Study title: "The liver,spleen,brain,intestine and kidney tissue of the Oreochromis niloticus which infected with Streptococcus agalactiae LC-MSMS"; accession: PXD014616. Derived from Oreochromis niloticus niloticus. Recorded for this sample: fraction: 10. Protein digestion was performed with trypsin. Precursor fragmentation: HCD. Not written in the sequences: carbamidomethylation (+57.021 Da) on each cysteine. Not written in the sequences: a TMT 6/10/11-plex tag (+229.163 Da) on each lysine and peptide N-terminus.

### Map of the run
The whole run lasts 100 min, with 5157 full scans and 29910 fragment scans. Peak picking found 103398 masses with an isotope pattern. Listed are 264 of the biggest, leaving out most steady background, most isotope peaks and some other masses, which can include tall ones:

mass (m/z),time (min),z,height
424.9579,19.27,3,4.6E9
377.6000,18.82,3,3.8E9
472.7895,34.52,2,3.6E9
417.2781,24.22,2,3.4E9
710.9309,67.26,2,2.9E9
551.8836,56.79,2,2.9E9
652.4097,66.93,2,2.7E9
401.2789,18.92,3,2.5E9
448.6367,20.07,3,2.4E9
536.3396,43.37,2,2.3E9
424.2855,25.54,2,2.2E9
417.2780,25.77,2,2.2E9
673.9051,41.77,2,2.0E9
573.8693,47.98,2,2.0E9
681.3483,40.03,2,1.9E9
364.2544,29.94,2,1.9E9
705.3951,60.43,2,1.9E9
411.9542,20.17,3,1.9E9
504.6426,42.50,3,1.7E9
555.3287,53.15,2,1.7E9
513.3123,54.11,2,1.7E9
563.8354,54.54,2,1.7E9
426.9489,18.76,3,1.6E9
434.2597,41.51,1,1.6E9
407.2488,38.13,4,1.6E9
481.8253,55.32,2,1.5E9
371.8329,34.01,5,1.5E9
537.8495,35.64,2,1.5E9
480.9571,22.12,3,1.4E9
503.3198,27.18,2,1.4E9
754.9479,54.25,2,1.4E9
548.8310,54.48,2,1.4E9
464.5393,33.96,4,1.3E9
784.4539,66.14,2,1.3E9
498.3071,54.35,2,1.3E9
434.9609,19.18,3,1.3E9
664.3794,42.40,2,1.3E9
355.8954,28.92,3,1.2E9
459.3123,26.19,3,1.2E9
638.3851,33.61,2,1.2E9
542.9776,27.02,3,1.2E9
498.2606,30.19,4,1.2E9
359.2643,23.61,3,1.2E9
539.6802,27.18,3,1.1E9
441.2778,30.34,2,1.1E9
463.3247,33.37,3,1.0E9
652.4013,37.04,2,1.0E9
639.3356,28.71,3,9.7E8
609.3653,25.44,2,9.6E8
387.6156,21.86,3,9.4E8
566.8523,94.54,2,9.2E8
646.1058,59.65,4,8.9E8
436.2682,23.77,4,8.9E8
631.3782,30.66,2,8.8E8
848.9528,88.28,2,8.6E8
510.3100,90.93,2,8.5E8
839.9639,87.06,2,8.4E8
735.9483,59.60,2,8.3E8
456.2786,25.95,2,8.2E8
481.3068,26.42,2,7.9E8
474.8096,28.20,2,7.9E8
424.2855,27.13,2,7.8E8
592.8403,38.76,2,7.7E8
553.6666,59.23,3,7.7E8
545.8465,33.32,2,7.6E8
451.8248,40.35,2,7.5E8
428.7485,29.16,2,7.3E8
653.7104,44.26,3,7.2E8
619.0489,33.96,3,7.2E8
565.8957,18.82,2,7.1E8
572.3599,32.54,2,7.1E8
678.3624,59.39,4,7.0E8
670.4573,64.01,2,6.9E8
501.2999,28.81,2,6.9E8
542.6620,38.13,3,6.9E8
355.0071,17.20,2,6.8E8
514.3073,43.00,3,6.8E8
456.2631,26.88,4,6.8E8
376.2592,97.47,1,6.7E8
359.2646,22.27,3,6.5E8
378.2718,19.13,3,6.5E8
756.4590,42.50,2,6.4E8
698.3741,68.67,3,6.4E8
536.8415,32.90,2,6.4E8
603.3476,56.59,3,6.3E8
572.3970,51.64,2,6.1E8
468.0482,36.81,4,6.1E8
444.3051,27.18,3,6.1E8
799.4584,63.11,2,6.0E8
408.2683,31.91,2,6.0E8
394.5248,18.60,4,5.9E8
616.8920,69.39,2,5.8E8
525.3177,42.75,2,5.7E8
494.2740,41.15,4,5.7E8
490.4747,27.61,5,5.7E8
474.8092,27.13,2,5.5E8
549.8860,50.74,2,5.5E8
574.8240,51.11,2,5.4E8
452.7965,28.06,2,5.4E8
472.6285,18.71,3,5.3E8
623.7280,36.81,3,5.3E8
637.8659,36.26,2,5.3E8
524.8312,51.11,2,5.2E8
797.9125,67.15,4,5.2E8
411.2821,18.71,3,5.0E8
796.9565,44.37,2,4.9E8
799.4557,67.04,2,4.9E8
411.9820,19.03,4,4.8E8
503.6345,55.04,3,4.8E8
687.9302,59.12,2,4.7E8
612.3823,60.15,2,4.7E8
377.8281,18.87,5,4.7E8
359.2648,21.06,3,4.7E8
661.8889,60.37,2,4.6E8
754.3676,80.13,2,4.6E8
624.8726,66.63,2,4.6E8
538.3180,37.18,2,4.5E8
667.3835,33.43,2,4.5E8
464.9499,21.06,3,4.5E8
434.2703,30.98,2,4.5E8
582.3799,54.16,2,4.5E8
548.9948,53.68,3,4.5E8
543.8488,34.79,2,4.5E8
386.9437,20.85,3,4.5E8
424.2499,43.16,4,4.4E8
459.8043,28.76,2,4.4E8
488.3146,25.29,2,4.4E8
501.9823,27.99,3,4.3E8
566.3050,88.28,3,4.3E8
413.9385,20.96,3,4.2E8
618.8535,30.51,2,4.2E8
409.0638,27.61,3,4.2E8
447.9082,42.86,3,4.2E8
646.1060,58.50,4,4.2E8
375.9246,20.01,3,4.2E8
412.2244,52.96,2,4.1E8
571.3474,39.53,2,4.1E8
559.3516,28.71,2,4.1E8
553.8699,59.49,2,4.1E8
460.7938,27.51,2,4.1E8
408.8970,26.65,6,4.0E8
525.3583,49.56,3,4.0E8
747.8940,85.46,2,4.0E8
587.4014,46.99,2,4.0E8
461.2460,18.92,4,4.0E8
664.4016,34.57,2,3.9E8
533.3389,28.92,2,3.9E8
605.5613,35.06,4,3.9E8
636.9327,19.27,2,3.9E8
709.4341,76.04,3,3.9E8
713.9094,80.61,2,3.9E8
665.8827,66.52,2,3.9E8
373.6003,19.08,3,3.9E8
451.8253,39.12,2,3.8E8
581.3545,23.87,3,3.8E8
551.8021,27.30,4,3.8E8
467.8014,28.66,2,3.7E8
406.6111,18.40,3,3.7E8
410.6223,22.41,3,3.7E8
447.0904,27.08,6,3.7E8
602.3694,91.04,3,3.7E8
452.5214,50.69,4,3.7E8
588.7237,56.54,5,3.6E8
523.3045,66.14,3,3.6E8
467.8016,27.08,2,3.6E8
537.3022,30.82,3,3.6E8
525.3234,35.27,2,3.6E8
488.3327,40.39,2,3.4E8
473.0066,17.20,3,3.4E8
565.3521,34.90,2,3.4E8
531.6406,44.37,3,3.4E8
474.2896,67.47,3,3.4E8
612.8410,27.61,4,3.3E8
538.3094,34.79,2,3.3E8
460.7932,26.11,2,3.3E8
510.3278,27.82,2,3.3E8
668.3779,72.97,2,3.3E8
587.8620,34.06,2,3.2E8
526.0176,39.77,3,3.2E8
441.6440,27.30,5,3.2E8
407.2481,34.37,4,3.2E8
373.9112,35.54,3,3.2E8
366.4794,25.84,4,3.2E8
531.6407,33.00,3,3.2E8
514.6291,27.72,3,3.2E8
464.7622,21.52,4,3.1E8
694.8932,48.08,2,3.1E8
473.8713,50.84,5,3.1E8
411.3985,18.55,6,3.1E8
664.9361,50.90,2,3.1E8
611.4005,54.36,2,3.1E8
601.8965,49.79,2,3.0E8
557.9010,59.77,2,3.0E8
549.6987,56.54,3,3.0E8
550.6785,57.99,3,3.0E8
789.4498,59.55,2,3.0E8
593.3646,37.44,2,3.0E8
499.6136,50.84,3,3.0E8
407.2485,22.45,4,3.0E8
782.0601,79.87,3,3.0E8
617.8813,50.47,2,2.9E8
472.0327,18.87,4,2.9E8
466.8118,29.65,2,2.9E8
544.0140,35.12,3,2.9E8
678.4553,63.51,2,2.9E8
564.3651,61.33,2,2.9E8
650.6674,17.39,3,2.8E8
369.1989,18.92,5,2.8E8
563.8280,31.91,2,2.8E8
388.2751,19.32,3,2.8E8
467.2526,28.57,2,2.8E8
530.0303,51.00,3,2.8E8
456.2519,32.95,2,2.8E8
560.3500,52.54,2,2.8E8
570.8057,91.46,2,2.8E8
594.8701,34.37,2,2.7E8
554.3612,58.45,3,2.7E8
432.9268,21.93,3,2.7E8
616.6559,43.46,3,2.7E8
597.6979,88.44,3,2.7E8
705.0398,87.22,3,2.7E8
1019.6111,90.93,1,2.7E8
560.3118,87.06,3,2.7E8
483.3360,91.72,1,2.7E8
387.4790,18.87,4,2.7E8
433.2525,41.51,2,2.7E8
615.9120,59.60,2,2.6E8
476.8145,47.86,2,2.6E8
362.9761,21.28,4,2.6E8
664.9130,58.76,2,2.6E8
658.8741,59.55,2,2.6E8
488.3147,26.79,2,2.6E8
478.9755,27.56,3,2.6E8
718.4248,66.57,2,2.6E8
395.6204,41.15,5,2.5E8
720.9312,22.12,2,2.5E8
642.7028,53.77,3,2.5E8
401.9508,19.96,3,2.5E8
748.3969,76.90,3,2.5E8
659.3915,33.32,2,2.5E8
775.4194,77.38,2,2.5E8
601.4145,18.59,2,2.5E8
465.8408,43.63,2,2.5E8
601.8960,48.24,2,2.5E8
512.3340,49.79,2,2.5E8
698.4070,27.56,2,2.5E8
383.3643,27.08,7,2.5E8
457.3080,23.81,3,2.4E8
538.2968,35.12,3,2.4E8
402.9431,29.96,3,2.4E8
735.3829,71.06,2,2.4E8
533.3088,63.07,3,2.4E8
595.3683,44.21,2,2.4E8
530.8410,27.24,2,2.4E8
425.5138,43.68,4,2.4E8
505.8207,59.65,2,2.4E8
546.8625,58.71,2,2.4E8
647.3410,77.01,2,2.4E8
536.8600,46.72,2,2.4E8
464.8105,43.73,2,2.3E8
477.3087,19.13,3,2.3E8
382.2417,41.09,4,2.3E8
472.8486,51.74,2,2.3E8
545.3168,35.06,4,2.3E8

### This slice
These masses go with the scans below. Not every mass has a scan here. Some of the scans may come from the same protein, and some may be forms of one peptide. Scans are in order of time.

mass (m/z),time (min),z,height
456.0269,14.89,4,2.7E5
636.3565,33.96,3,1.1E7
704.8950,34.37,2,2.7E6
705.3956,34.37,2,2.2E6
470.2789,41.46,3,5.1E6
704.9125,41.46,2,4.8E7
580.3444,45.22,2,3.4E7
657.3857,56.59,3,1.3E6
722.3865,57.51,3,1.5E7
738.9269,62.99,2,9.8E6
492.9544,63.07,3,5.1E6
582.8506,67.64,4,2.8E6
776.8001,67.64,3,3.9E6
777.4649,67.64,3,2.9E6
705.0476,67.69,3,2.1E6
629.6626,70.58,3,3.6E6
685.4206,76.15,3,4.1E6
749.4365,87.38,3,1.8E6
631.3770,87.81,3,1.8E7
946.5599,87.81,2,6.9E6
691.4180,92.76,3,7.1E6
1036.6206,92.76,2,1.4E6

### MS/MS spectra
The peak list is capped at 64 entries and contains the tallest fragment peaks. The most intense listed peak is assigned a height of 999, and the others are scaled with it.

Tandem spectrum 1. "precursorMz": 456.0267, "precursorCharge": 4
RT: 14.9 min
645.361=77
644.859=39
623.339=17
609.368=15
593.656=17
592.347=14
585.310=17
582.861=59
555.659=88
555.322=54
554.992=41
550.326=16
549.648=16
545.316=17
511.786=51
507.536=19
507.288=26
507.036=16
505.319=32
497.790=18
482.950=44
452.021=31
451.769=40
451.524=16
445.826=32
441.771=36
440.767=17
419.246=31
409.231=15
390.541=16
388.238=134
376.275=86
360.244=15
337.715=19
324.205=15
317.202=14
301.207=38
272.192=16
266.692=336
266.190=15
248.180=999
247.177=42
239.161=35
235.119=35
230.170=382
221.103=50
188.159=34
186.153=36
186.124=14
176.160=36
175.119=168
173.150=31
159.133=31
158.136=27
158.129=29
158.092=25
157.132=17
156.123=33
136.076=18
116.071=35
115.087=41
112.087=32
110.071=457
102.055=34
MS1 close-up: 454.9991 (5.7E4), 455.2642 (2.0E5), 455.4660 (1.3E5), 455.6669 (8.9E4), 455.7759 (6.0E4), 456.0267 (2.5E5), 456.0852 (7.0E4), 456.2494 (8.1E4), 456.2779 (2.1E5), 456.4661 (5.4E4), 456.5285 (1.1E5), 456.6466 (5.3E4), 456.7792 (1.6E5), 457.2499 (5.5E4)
Identified fragments: none
Best match: unknown

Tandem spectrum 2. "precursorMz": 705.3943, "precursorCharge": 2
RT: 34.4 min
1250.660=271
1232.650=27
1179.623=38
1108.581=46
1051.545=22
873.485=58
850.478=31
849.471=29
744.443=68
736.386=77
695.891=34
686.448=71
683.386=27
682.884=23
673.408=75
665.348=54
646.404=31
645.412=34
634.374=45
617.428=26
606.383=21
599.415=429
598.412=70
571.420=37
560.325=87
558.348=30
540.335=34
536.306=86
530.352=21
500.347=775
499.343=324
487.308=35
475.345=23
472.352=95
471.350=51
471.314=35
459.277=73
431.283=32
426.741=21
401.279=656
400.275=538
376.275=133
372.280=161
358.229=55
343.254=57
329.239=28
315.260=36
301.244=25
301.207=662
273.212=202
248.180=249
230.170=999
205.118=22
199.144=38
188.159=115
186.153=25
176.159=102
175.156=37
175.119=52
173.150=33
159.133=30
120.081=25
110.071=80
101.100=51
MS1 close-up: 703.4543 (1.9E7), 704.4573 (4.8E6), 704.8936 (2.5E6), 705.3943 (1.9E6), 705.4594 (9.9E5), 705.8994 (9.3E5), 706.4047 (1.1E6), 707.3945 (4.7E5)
Identified fragments: 376.275: y1, 536.306: y2, 665.348: y3, 736.386: y4, 849.471: y5, 1108.581: y8, 301.207: b1, 358.229: b2, 459.277: b3, 560.325: b4, 673.408: b5, 744.443: b6, 873.485: b7, 273.212: a1, 431.283: a3, 645.412: a5, 695.891: prec-H2O++, 230.170: whole tag, 850.478: y5 iso1
Best match: AGTTLAECK at M+1 (prob. 99%)

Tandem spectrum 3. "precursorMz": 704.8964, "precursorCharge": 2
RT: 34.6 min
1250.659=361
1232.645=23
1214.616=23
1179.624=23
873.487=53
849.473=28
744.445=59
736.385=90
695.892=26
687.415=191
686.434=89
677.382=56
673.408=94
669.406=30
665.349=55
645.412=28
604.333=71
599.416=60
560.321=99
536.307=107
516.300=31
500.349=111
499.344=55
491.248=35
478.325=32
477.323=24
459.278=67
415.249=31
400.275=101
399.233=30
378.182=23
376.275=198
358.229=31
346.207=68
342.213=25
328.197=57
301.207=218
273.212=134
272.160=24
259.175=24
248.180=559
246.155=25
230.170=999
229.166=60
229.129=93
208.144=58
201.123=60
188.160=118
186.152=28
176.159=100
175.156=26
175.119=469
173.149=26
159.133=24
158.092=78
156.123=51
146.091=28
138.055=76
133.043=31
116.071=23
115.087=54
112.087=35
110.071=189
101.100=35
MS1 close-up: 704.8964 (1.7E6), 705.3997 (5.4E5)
Identified fragments: 376.275: y1, 536.307: y2, 665.349: y3, 736.385: y4, 849.473: y5, 301.207: b1, 358.229: b2, 459.278: b3, 560.321: b4, 673.408: b5, 744.445: b6, 873.487: b7, 273.212: a1, 645.412: a5, 695.892: prec-H2O++, 133.043: imm C(cam), 230.170: whole tag
Best match: AGTTLAECK (prob. 99%)

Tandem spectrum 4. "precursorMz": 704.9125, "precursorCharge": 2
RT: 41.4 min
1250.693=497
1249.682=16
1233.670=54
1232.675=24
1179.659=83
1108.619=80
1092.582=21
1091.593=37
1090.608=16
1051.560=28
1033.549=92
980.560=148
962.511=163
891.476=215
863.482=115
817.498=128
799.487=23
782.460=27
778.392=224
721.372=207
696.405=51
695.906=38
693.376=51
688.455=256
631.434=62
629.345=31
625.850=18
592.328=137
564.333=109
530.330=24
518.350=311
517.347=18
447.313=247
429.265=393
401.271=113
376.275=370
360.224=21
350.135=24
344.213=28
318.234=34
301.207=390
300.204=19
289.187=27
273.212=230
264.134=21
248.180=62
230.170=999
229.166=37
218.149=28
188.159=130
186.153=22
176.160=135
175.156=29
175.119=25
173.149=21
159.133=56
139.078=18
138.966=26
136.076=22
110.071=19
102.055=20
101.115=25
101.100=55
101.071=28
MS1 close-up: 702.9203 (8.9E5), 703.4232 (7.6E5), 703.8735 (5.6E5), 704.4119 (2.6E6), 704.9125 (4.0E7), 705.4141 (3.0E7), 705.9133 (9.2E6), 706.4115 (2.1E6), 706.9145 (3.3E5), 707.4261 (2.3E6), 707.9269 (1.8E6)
Identified fragments: 376.275: y1, 447.313: y2, 518.350: y3, 631.434: y4, 688.455: y5, 817.498: y6, 980.560: y7, 1108.619: y8, 301.207: b1, 429.265: b2, 592.328: b3, 721.372: b4, 778.392: b5, 891.476: b6, 962.511: b7, 1033.549: b8, 799.487: y6-H2O, 1090.608: y8-H2O, 1091.593: y8-NH3, 273.212: a1, 401.271: a2, 564.333: a3, 693.376: a4, 863.482: a6, 695.906: prec-H2O++, 696.405: prec-NH3++, 350.135: YEG internal, 101.071: imm Q, 102.055: imm E, 136.076: imm Y, 230.170: whole tag
Best match: AQYEGIAAK (prob. 99%)

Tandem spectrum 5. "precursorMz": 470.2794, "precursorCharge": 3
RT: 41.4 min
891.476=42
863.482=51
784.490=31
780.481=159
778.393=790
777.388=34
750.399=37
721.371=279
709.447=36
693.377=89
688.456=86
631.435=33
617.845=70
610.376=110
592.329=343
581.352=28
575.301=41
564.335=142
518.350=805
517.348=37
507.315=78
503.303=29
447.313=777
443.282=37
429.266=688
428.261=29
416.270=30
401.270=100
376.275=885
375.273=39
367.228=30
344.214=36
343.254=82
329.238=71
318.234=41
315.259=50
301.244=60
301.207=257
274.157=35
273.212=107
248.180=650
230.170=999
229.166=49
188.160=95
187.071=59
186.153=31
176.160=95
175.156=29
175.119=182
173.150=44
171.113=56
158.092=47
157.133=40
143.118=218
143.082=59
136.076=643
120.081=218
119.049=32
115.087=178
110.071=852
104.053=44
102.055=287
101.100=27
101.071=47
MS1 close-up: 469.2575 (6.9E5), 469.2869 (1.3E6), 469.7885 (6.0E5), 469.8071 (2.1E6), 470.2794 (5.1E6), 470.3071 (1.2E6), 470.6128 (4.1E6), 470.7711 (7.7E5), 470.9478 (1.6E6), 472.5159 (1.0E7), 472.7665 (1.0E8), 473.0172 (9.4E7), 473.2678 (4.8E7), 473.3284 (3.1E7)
The same neutral mass as scan 4, in a different charge state and at about the same time. Shared peaks include that scan's b4, b5, b6, y1, y2, y3, y4 and y5.
Identified fragments: 376.275: y1, 447.313: y2, 518.350: y3, 631.435: y4, 688.456: y5, 301.207: b1, 429.266: b2, 592.329: b3, 721.371: b4, 778.393: b5, 891.476: b6, 575.301: b3-NH3, 273.212: a1, 401.270: a2, 564.335: a3, 693.377: a4, 750.399: a5, 863.482: a6, 115.087: AA-CO internal, 143.082: AA internal, 143.118: GI-CO internal, 171.113: GI internal, 187.071: EG internal, 101.071: imm Q, 102.055: imm E, 136.076: imm Y, 230.170: whole tag
Best match: AQYEGIAAK (prob. 99%)

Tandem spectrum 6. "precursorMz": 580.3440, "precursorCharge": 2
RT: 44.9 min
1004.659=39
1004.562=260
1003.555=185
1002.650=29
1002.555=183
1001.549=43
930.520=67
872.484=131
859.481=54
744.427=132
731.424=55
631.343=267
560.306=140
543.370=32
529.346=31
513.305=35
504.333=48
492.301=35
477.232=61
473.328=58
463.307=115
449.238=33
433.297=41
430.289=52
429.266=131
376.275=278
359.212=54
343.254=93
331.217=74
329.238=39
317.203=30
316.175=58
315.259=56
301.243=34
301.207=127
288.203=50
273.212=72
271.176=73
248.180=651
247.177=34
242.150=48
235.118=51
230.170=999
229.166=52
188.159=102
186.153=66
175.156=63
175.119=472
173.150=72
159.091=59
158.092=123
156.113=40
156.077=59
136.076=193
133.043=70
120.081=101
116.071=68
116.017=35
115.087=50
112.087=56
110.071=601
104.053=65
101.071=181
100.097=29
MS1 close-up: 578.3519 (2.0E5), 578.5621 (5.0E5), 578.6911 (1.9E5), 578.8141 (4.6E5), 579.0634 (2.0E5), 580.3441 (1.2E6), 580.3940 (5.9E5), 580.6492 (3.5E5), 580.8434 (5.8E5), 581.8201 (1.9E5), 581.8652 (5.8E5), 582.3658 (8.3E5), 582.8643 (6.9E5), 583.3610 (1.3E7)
Identified fragments: 175.119: y1, 288.203: y2, 529.346: y4, 731.424: y6, 859.481: y7, 301.207: b1, 429.266: b2, 560.306: b3, 631.343: b4, 744.427: b5, 872.484: b6, 158.092: y1-NH3, 271.176: y2-NH3, 273.212: a1, 101.071: imm Q, 104.053: imm M, 112.087: imm R-NH3, 230.170: whole tag
Best match: AQMALQIR (prob. 90%)

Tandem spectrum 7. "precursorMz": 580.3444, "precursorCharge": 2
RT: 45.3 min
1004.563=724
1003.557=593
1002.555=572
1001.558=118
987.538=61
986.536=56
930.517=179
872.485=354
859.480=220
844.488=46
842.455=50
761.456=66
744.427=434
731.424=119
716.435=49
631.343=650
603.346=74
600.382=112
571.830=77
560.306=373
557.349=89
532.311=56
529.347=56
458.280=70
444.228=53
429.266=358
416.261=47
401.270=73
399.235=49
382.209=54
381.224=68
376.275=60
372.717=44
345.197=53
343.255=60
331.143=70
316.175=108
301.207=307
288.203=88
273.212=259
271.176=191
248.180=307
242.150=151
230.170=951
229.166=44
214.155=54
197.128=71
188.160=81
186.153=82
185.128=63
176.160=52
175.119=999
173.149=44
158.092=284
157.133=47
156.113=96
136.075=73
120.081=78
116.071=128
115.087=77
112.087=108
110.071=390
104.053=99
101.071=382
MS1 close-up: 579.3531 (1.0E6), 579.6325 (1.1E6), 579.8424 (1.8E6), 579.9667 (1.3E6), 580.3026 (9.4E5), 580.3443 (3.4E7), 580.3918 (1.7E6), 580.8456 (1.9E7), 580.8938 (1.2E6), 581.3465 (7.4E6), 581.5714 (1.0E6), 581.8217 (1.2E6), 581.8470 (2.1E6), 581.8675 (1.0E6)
The same precursor as scan 6 and at about the same time. Shared peaks include scan 6's b4, b5, b6, y1, y2, y4, y6 and y7.
Identified fragments: 175.119: y1, 288.203: y2, 416.261: y3, 529.347: y4, 600.382: y5, 731.424: y6, 859.480: y7, 301.207: b1, 429.266: b2, 560.306: b3, 631.343: b4, 744.427: b5, 872.485: b6, 158.092: y1-NH3, 271.176: y2-NH3, 399.235: y3-NH3, 842.455: y7-NH3, 273.212: a1, 401.270: a2, 532.311: a3, 603.346: a4, 716.435: a5, 844.488: a6, 571.830: prec-NH3++, 157.133: AL-CO internal, 185.128: AL internal, 214.155: LQ-CO internal, 242.150: LQ internal, 331.143: QMA internal, 444.228: QMAL internal, 101.071: imm Q, 104.053: imm M, 112.087: imm R-NH3, 230.170: whole tag
Best match: AQMALQIR (prob. 99%)

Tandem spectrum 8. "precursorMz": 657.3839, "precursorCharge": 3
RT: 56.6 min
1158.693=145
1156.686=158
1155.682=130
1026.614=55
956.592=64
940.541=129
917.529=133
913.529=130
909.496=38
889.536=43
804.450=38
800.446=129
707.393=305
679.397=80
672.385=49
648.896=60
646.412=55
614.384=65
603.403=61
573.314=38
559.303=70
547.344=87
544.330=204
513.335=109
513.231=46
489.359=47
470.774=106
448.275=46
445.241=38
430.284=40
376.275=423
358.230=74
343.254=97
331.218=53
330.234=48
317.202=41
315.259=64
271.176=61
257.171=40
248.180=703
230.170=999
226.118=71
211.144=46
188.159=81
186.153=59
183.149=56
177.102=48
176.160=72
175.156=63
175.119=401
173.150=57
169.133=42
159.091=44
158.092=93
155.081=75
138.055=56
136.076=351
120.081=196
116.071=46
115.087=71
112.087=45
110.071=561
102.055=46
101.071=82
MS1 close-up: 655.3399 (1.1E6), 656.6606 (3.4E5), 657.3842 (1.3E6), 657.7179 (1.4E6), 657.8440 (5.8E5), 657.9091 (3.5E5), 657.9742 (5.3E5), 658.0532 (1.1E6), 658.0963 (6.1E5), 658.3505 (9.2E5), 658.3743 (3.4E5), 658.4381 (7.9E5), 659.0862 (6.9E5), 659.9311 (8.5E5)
Identified fragments: 376.275: y1, 513.335: y2, 257.171: y2++, 614.384: y3, 940.541: y7, 470.774: y7++, 317.202: b1, 430.284: b2, 544.330: b3, 707.393: b4, 804.450: b5, 917.529: b6, 679.397: a4, 889.536: a6, 226.118: PGA internal, 110.071: imm H, 136.076: imm Y, 230.170: whole tag
Best match: SLNYPLIPGATTHK (prob. 99%)

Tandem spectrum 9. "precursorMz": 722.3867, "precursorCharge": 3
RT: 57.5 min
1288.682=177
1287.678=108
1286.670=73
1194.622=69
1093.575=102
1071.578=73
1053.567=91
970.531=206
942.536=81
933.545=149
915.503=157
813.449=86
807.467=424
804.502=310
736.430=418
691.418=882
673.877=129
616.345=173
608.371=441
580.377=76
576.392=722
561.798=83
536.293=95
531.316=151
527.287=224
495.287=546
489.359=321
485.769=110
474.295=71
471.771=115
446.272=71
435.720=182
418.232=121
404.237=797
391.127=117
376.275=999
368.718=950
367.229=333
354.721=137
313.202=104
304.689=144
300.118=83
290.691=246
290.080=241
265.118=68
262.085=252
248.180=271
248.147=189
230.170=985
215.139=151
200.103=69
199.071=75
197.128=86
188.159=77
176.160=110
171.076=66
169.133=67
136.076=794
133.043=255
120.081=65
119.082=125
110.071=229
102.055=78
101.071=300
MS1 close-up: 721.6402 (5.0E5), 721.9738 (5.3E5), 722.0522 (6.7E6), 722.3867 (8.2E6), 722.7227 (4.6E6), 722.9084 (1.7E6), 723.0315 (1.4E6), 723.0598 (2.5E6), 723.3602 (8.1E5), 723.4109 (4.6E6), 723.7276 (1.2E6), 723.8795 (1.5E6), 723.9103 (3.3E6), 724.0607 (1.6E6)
Identified fragments: 376.275: y1, 489.359: y2, 576.392: y3, 691.418: y4, 804.502: y5, 933.545: y6, 1093.575: y7, 1194.622: y8, 367.229: b1, 495.287: b2, 248.147: b2++, 608.371: b3, 304.689: b3++, 736.430: b4, 368.718: b4++, 807.467: b5, 404.237: b5++, 970.531: b6, 485.769: b6++, 1071.578: b7, 536.293: b7++, 1053.567: b7-H2O, 527.287: b7-H2O++, 580.377: a3, 942.536: a6, 200.103: QA internal, 262.085: TC internal, 265.118: YT internal, 290.080: CE internal, 391.127: TCE internal, 101.071: imm Q, 102.055: imm E, 110.071: imm H, 133.043: imm C(cam), 136.076: imm Y, 230.170: whole tag
Best match: HQIQAYTCEIDSLK at M+1 (prob. 99%)

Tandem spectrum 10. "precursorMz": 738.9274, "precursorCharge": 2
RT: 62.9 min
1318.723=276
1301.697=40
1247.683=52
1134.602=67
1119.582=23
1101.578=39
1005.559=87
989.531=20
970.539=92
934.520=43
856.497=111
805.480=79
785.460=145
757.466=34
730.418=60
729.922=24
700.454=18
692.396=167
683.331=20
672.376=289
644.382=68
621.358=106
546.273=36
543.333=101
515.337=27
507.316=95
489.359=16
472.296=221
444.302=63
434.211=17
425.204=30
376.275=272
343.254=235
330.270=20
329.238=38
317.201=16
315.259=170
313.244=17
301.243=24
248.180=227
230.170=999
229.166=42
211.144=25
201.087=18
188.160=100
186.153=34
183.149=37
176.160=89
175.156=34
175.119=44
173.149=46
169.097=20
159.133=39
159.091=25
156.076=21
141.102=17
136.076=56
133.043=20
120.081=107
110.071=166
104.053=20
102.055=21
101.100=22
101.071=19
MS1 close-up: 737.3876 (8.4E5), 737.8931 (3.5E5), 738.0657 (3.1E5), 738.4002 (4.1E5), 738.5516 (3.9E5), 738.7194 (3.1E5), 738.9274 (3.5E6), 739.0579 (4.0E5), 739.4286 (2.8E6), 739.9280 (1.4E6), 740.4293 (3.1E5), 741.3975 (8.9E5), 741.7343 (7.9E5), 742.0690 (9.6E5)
Identified fragments: 376.275: y1, 507.316: y2, 621.358: y3, 692.396: y4, 805.480: y5, 934.520: y6, 1005.559: y7, 1134.602: y8, 343.254: b1, 472.296: b2, 543.333: b3, 672.376: b4, 785.460: b5, 856.497: b6, 970.539: b7, 1101.578: b8, 315.259: a1, 444.302: a2, 515.337: a3, 644.382: a4, 757.466: a5, 729.922: prec-H2O++, 730.418: prec-NH3++, 201.087: EA internal, 102.055: imm E, 104.053: imm M, 230.170: whole tag
Best match: LEAEIANMK (prob. 99%)

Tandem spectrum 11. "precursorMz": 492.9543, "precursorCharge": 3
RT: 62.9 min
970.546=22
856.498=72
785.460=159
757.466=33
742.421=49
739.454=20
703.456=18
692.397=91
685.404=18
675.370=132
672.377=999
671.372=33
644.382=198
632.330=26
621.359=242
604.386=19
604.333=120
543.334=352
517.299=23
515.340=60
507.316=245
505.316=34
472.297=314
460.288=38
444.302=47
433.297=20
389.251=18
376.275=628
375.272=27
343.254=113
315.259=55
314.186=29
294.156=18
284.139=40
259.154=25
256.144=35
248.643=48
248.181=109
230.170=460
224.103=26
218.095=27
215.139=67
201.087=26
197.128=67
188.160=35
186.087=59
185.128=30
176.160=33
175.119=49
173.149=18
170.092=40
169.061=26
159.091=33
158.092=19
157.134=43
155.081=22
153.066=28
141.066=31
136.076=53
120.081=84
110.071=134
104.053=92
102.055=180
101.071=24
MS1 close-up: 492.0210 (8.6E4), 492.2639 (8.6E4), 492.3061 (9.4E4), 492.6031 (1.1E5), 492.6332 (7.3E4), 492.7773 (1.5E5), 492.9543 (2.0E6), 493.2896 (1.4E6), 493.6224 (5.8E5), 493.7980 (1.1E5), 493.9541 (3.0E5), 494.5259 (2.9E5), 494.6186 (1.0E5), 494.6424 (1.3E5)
Same neutral mass as scan 10, in a different charge state and at about the same time. Recurring here: scan 10's b4, b5, b6, b7, y1, y2, y3 and y4.
Identified fragments: 376.275: y1, 507.316: y2, 621.359: y3, 692.397: y4, 343.254: b1, 472.297: b2, 543.334: b3, 672.377: b4, 785.460: b5, 856.498: b6, 970.546: b7, 604.333: y3-NH3, 675.370: y4-NH3, 315.259: a1, 444.302: a2, 515.340: a3, 644.382: a4, 757.466: a5, 157.134: IA-CO internal, 158.092: AN-CO internal, 185.128: IA internal, 186.087: AN internal, 201.087: EA internal, 102.055: imm E, 104.053: imm M, 230.170: whole tag
Best match: LEAEIANMK (prob. 99%)

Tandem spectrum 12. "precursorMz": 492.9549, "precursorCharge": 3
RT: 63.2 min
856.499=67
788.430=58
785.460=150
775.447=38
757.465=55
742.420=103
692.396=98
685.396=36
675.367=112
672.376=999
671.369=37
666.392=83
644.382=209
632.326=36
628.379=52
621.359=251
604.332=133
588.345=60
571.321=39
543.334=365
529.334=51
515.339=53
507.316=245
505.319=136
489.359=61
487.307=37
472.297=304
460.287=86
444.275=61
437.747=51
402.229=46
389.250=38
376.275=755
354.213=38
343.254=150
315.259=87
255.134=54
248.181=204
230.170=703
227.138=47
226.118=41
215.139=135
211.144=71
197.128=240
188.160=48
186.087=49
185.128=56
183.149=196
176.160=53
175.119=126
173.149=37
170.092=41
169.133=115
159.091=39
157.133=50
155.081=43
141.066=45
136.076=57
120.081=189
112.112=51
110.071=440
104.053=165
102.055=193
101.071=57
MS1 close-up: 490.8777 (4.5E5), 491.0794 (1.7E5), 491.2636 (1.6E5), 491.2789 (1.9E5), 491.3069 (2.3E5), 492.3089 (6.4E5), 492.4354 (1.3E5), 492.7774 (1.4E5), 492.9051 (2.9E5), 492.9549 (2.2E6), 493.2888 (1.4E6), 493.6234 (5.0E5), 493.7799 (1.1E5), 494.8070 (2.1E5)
The same precursor as scan 11 and at about the same time. The peaks in common include that scan's b3, b4, b5, b6, y1, y2, y3 and y4.
Identified fragments: 376.275: y1, 507.316: y2, 621.359: y3, 692.396: y4, 343.254: b1, 472.297: b2, 543.334: b3, 672.376: b4, 785.460: b5, 856.499: b6, 604.332: y3-NH3, 675.367: y4-NH3, 315.259: a1, 515.339: a3, 644.382: a4, 757.465: a5, 157.133: IA-CO internal, 185.128: IA internal, 186.087: AN internal, 102.055: imm E, 104.053: imm M, 230.170: whole tag
Best match: LEAEIANMK (prob. 99%)

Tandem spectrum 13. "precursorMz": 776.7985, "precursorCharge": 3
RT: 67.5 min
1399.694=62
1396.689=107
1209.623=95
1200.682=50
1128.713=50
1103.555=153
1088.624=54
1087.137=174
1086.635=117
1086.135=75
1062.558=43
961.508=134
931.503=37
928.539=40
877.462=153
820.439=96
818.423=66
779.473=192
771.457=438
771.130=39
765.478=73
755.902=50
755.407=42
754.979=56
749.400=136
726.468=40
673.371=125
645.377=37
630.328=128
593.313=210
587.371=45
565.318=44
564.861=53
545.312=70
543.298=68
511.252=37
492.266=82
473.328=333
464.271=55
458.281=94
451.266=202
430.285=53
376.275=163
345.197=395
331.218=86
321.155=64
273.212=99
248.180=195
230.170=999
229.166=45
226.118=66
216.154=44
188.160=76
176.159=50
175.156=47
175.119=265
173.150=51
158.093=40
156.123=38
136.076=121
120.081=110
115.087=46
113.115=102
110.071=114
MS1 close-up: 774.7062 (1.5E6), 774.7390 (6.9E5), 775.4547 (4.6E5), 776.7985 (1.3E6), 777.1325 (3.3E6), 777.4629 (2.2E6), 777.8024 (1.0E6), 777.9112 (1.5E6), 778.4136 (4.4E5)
Identified fragments: 376.275: y1, 473.328: y2, 587.371: y3, 771.457: y5, 1128.713: y6, 564.861: y6++, 726.468: y9++, 754.979: y10++, 345.197: b1, 458.281: b2, 545.312: b3, 673.371: b4, 820.439: b5, 877.462: b6, 1200.682: b9, 779.473: b10++, 928.539: b13++, 430.285: a2, 645.377: a4, 771.130: prec-NH3+++, 120.081: imm F, 230.170: whole tag
Best match: DLSQFGPLLKPSNPK (prob. 99%)

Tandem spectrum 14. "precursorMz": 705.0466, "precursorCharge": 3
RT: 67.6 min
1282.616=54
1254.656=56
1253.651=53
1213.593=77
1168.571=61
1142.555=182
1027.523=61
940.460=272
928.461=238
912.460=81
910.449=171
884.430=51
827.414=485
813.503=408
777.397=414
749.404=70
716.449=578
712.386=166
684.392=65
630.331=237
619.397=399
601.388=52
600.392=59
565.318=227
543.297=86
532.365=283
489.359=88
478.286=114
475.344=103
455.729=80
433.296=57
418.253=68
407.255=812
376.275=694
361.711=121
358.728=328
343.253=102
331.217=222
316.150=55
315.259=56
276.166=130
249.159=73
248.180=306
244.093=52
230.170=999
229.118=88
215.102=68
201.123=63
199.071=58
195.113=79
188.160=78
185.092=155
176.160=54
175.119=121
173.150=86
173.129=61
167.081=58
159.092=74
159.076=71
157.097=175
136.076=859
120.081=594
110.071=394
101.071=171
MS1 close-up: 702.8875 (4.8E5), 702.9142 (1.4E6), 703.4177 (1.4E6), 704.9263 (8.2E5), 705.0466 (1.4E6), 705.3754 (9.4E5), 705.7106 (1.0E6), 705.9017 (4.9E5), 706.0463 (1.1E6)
Identified fragments: 376.275: y1, 475.344: y2, 532.365: y3, 619.397: y4, 716.449: y5, 358.728: y5++, 813.503: y6, 407.255: y6++, 331.217: b1, 478.286: b2, 565.318: b3, 712.386: b4, 827.414: b5, 928.461: b6, 1027.523: b7, 1142.555: b8, 1213.593: b9, 601.388: y4-H2O, 910.449: b6-H2O, 1282.616: b10-H2O, 684.392: a4, 157.097: GV internal, 159.076: AS internal, 167.081: SP-H2O internal, 173.129: TV-CO internal, 185.092: SP internal, 195.113: PP internal, 201.123: TV internal, 215.102: VD internal, 316.150: DTV internal, 120.081: imm F, 230.170: whole tag
Best match: TFSFDTVDASPPSGVK (prob. 99%)

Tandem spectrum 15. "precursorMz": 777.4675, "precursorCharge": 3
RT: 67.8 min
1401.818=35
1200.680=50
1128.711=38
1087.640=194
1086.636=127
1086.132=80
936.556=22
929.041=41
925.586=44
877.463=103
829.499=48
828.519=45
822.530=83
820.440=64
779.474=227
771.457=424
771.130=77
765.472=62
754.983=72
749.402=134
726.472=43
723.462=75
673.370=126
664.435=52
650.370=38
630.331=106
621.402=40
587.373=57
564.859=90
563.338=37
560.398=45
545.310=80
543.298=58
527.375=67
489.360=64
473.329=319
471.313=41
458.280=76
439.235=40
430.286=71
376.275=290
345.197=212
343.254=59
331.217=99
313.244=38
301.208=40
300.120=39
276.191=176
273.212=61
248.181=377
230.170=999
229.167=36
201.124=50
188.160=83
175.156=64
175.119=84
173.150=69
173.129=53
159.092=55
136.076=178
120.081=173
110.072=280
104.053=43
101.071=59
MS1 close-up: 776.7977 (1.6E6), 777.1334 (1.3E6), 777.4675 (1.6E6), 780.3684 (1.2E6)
Identified fragments: 376.275: y1, 473.329: y2, 587.373: y3, 771.457: y5, 1128.711: y6, 564.859: y6++, 621.402: y7++, 726.472: y9++, 754.983: y10++, 828.519: y11++, 345.197: b1, 458.280: b2, 545.310: b3, 673.370: b4, 820.440: b5, 877.463: b6, 1200.680: b9, 779.474: b10++, 430.286: a2, 771.130: prec-NH3+++, 101.071: imm Q, 120.081: imm F, 230.170: whole tag
Best match: DLSQFGPLLKPSNPK at M+2 (prob. 99%)

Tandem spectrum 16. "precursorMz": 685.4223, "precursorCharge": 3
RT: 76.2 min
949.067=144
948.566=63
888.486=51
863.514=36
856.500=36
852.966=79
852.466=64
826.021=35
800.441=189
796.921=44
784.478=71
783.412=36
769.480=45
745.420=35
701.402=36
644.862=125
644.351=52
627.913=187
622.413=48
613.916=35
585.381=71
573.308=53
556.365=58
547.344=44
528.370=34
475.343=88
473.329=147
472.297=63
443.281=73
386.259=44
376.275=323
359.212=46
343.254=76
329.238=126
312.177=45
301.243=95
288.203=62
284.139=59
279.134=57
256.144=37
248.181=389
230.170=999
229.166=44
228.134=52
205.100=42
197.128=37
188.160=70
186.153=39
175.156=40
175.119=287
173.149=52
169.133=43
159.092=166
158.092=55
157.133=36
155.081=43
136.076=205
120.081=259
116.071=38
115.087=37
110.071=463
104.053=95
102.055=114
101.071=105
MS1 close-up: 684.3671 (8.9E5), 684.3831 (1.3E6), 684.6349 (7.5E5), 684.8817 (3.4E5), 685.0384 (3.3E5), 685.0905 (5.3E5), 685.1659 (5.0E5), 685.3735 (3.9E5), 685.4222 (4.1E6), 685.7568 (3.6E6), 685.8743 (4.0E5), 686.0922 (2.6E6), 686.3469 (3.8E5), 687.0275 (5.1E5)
Identified fragments: 175.119: y1, 800.441: y6, 863.514: y12++, 329.238: b1, 443.281: b2, 556.365: b3, 784.478: b5, 627.913: b7++, 769.480: b9++, 826.021: b10++, 158.092: y1-NH3, 783.412: y6-NH3, 301.243: a1, 528.370: a3, 101.071: imm Q, 102.055: imm E, 159.092: imm W, 230.170: whole tag
Best match: VNLEVIKPWITQR (prob. 99%)

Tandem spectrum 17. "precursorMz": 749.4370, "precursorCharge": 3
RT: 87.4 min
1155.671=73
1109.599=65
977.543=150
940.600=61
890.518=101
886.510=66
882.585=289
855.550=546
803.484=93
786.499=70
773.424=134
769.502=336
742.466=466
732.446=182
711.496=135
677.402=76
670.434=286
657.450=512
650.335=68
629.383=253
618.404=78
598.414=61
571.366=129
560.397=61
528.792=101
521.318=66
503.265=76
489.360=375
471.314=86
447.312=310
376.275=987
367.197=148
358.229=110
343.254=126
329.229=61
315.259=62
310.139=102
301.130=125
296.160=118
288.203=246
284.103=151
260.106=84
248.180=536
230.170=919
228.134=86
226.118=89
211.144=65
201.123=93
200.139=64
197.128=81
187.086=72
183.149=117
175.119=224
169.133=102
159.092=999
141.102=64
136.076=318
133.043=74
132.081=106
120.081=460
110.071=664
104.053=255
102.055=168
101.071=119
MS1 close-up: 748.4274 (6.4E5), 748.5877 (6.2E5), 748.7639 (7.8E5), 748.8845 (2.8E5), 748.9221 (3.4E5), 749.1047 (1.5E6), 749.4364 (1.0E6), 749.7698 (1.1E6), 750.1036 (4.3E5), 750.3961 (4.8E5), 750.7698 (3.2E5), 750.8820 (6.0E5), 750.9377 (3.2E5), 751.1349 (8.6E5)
Identified fragments: 376.275: y1, 489.360: y2, 618.404: y3, 732.446: y4, 803.484: y5, 890.518: y6, 977.543: y7, 358.229: b1, 471.314: b2, 629.383: b4, 742.466: b5, 855.550: b6, 1155.671: b8, 101.071: imm Q, 102.055: imm E, 159.092: imm W, 230.170: whole tag
Best match: QITGLLWNLSSANELK at M+1 (prob. 99%)

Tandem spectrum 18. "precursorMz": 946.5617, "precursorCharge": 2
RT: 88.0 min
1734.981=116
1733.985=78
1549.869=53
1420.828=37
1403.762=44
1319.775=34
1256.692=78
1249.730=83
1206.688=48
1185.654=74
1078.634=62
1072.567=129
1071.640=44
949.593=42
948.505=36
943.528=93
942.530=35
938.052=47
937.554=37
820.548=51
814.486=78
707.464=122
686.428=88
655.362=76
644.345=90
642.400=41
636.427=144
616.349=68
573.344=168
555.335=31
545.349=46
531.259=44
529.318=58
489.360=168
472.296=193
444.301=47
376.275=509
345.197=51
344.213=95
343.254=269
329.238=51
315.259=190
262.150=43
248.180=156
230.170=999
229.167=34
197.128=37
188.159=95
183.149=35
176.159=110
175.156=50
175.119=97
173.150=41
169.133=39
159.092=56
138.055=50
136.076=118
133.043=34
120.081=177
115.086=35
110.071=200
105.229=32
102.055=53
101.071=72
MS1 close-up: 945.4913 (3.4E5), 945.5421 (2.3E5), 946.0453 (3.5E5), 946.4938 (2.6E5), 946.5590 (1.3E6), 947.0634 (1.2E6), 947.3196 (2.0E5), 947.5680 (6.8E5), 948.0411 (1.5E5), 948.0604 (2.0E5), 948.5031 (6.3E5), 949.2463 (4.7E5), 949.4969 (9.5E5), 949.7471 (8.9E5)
Identified fragments: 376.275: y1, 489.360: y2, 636.427: y3, 707.464: y4, 820.548: y5, 949.593: y6, 1078.634: y7, 1206.688: y8, 1319.775: y9, 1420.828: y10, 1549.869: y11, 343.254: b1, 472.296: b2, 573.344: b3, 686.428: b4, 814.486: b5, 943.528: b6, 1072.567: b7, 1185.654: b8, 1256.692: b9, 1403.762: b10, 555.335: b3-H2O, 315.259: a1, 444.301: a2, 545.349: a3, 937.554: prec-H2O++, 938.052: prec-NH3++, 101.071: imm Q, 102.055: imm E, 120.081: imm F, 230.170: whole tag
Best match: IETLQEEIAFLK (prob. 99%)

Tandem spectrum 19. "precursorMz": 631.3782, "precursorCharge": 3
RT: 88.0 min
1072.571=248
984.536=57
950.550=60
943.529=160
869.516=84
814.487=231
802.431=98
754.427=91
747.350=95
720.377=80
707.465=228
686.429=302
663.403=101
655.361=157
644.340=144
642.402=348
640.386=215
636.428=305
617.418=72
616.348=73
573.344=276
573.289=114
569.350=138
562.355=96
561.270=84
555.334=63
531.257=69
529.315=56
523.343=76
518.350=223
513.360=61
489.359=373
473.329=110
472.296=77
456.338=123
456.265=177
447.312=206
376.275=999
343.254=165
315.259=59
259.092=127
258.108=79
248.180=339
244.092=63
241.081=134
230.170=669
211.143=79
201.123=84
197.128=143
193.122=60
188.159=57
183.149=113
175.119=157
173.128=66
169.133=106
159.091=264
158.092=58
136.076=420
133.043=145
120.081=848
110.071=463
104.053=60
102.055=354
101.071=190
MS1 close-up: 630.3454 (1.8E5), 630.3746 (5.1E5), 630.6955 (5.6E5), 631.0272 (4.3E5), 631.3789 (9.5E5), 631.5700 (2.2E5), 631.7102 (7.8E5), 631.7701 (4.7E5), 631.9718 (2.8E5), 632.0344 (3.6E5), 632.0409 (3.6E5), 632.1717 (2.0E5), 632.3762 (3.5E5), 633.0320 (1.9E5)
Same neutral mass as scan 18, in a different charge state and at about the same time. Shared peaks include scan 18's b4, b5, b6, b7, y1, y2, y3 and y4.
Identified fragments: 376.275: y1, 489.359: y2, 636.428: y3, 707.465: y4, 343.254: b1, 472.296: b2, 573.344: b3, 686.429: b4, 814.487: b5, 943.529: b6, 1072.571: b7, 555.334: b3-H2O, 315.259: a1, 101.071: imm Q, 102.055: imm E, 120.081: imm F, 230.170: whole tag
Best match: IETLQEEIAFLK (prob. 99%)

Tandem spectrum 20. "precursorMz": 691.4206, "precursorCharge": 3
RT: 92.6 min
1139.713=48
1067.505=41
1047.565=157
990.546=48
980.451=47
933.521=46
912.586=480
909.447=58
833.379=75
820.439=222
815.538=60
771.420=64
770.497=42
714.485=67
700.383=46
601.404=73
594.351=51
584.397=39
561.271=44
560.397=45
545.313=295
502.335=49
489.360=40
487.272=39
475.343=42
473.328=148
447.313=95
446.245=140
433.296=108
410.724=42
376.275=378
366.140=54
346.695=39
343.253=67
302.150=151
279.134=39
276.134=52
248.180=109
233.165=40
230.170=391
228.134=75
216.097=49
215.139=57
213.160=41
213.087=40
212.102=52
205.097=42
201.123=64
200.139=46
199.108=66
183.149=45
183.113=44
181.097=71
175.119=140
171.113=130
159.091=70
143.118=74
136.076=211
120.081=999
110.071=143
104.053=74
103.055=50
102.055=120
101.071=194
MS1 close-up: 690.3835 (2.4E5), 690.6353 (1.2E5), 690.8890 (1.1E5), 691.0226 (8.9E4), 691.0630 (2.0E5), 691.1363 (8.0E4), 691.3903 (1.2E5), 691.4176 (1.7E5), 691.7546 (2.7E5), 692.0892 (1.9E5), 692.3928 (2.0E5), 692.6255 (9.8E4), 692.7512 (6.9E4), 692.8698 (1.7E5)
Identified fragments: 175.119: y1, 502.335: y4, 601.404: y5, 714.485: y6, 815.538: y7, 912.586: y8, 1139.713: y11, 446.245: b2, 545.313: b3, 820.439: b5, 933.521: b6, 990.546: b7, 1047.565: b8, 143.118: LG-CO internal, 171.113: LG internal, 181.097: PT-H2O internal, 183.113: VT-H2O internal, 199.108: PT internal, 201.123: VT internal, 213.160: LV internal, 215.139: TL internal, 228.134: LGG internal, 276.134: FQ internal, 101.071: imm Q, 102.055: imm E, 120.081: imm F, 230.170: whole tag
Best match: SEVFQLGGIPTLVTLLR (prob. 90%)

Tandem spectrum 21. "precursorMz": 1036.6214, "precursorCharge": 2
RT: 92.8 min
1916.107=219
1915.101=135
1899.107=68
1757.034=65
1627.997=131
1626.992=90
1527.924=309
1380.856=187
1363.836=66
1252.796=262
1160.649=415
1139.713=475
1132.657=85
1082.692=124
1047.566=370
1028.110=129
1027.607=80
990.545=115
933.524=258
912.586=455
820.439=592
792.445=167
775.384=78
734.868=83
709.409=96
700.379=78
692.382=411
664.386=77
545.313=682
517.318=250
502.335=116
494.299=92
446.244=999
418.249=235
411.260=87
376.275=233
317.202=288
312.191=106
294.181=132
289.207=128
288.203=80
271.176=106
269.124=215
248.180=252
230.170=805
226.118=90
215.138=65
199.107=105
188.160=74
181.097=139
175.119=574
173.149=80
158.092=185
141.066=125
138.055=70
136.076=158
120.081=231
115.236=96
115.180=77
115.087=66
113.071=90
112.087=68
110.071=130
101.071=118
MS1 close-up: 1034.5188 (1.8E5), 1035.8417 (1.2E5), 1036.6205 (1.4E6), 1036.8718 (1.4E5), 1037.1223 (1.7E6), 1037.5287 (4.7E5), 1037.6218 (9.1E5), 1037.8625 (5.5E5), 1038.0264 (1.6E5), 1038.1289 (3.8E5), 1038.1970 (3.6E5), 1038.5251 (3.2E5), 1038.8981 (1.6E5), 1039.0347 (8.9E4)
The same neutral mass as scan 20, at another charge and at about the same time. Shared peaks include that scan's b5, b6, b7, b8, y1, y4, y8 and y11.
Identified fragments: 175.119: y1, 288.203: y2, 502.335: y4, 912.586: y8, 1082.692: y10, 1139.713: y11, 1252.796: y12, 1380.856: y13, 1527.924: y14, 1626.992: y15, 317.202: b1, 446.244: b2, 545.313: b3, 692.382: b4, 820.439: b5, 933.524: b6, 990.545: b7, 1047.566: b8, 1160.649: b9, 158.092: y1-NH3, 271.176: y2-NH3, 1363.836: y13-NH3, 289.207: a1, 418.249: a2, 517.318: a3, 664.386: a4, 792.445: a5, 1132.657: a9, 1027.607: prec-H2O++, 1028.110: prec-NH3++, 181.097: PT-H2O internal, 199.107: PT internal, 215.138: TL internal, 294.181: IPT-H2O internal, 312.191: IPT internal, 411.260: PTLV internal, 101.071: imm Q, 112.087: imm R-NH3, 120.081: imm F, 230.170: whole tag, 1627.997: y15 iso1
Best match: SEVFQLGGIPTLVTLLR (prob. 99%)

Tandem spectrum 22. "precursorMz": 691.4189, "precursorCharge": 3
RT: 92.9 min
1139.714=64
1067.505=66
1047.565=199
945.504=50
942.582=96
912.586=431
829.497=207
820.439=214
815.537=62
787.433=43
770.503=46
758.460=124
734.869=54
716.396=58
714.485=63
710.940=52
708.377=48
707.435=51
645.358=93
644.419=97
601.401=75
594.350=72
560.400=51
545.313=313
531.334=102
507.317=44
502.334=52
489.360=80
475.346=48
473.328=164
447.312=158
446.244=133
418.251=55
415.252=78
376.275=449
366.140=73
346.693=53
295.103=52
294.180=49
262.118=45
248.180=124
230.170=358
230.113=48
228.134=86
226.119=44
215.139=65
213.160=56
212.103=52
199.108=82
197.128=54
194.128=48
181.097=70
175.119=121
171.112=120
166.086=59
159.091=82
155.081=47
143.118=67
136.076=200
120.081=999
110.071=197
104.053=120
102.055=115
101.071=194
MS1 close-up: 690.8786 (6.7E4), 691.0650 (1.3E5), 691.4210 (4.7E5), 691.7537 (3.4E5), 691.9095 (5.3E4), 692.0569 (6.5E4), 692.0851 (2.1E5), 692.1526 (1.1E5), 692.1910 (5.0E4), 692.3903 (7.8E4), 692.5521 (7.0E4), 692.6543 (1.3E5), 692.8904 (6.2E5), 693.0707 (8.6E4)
The same precursor as scan 20 and at about the same time. Recurring here: scan 20's b8, y1, y4, y5, y6, y7, y8 and y11.
Identified fragments: 175.119: y1, 502.334: y4, 601.401: y5, 714.485: y6, 815.537: y7, 912.586: y8, 1139.714: y11, 446.244: b2, 545.313: b3, 820.439: b5, 1047.565: b8, 418.251: a2, 228.134: LGG internal, 415.252: TLVT internal, 101.071: imm Q, 102.055: imm E, 120.081: imm F, 230.170: whole tag
Best match: SEVFQLGGIPTLVTLLR (prob. 99%)

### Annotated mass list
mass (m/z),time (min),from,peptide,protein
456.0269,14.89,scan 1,unknown,-
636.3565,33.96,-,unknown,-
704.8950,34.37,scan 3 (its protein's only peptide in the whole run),AGTTLAECK,AMDHD1 (rests on one peptide)
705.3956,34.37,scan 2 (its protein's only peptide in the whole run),AGTTLAECK at M+1,AMDHD1 (rests on one peptide)
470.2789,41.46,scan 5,AQYEGIAAK,DES
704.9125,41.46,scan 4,AQYEGIAAK,DES
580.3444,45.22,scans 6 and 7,AQMALQIR,cd68
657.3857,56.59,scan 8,SLNYPLIPGATTHK,cd68
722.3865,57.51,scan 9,HQIQAYTCEIDSLK at M+1,DES
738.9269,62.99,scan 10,LEAEIANMK,DES
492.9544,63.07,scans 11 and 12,LEAEIANMK,DES
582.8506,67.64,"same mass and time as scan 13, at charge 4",DLSQFGPLLKPSNPK,PKP1
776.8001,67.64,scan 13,DLSQFGPLLKPSNPK,PKP1
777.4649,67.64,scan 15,DLSQFGPLLKPSNPK at M+2,PKP1
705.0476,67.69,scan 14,TFSFDTVDASPPSGVK,PKP1
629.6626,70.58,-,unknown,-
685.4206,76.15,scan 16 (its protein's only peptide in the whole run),VNLEVIKPWITQR,srrm1 (rests on one peptide)
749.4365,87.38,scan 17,QITGLLWNLSSANELK at M+1,PKP1
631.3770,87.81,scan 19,IETLQEEIAFLK,DES
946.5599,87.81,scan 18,IETLQEEIAFLK,DES
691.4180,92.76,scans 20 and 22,SEVFQLGGIPTLVTLLR,PKP1
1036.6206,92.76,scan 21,SEVFQLGGIPTLVTLLR,PKP1

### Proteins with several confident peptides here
- Scans 4, 5, 9, 10, 11, 12, 18 and 19: 4 peptides of Desmin b (DES, A0A669CID6). These scans cover residues 252-263, 302-310, 349-362 and 393-401 of its 497 residues.
- Scans 6, 7 and 8: 2 peptides of Lysosome-associated membrane glycoprotein 2-like luminal domain-containing protein (cd68, I3KF76). These scans cover residues 135-142 and 200-213 of its 310 residues.
- Scans 13, 14, 15, 17, 20, 21 and 22: 4 peptides of Plakophilin 1 (PKP1, I3K325). These scans cover residues 220-236, 288-303, 440-455 and 510-524 of its 660 residues.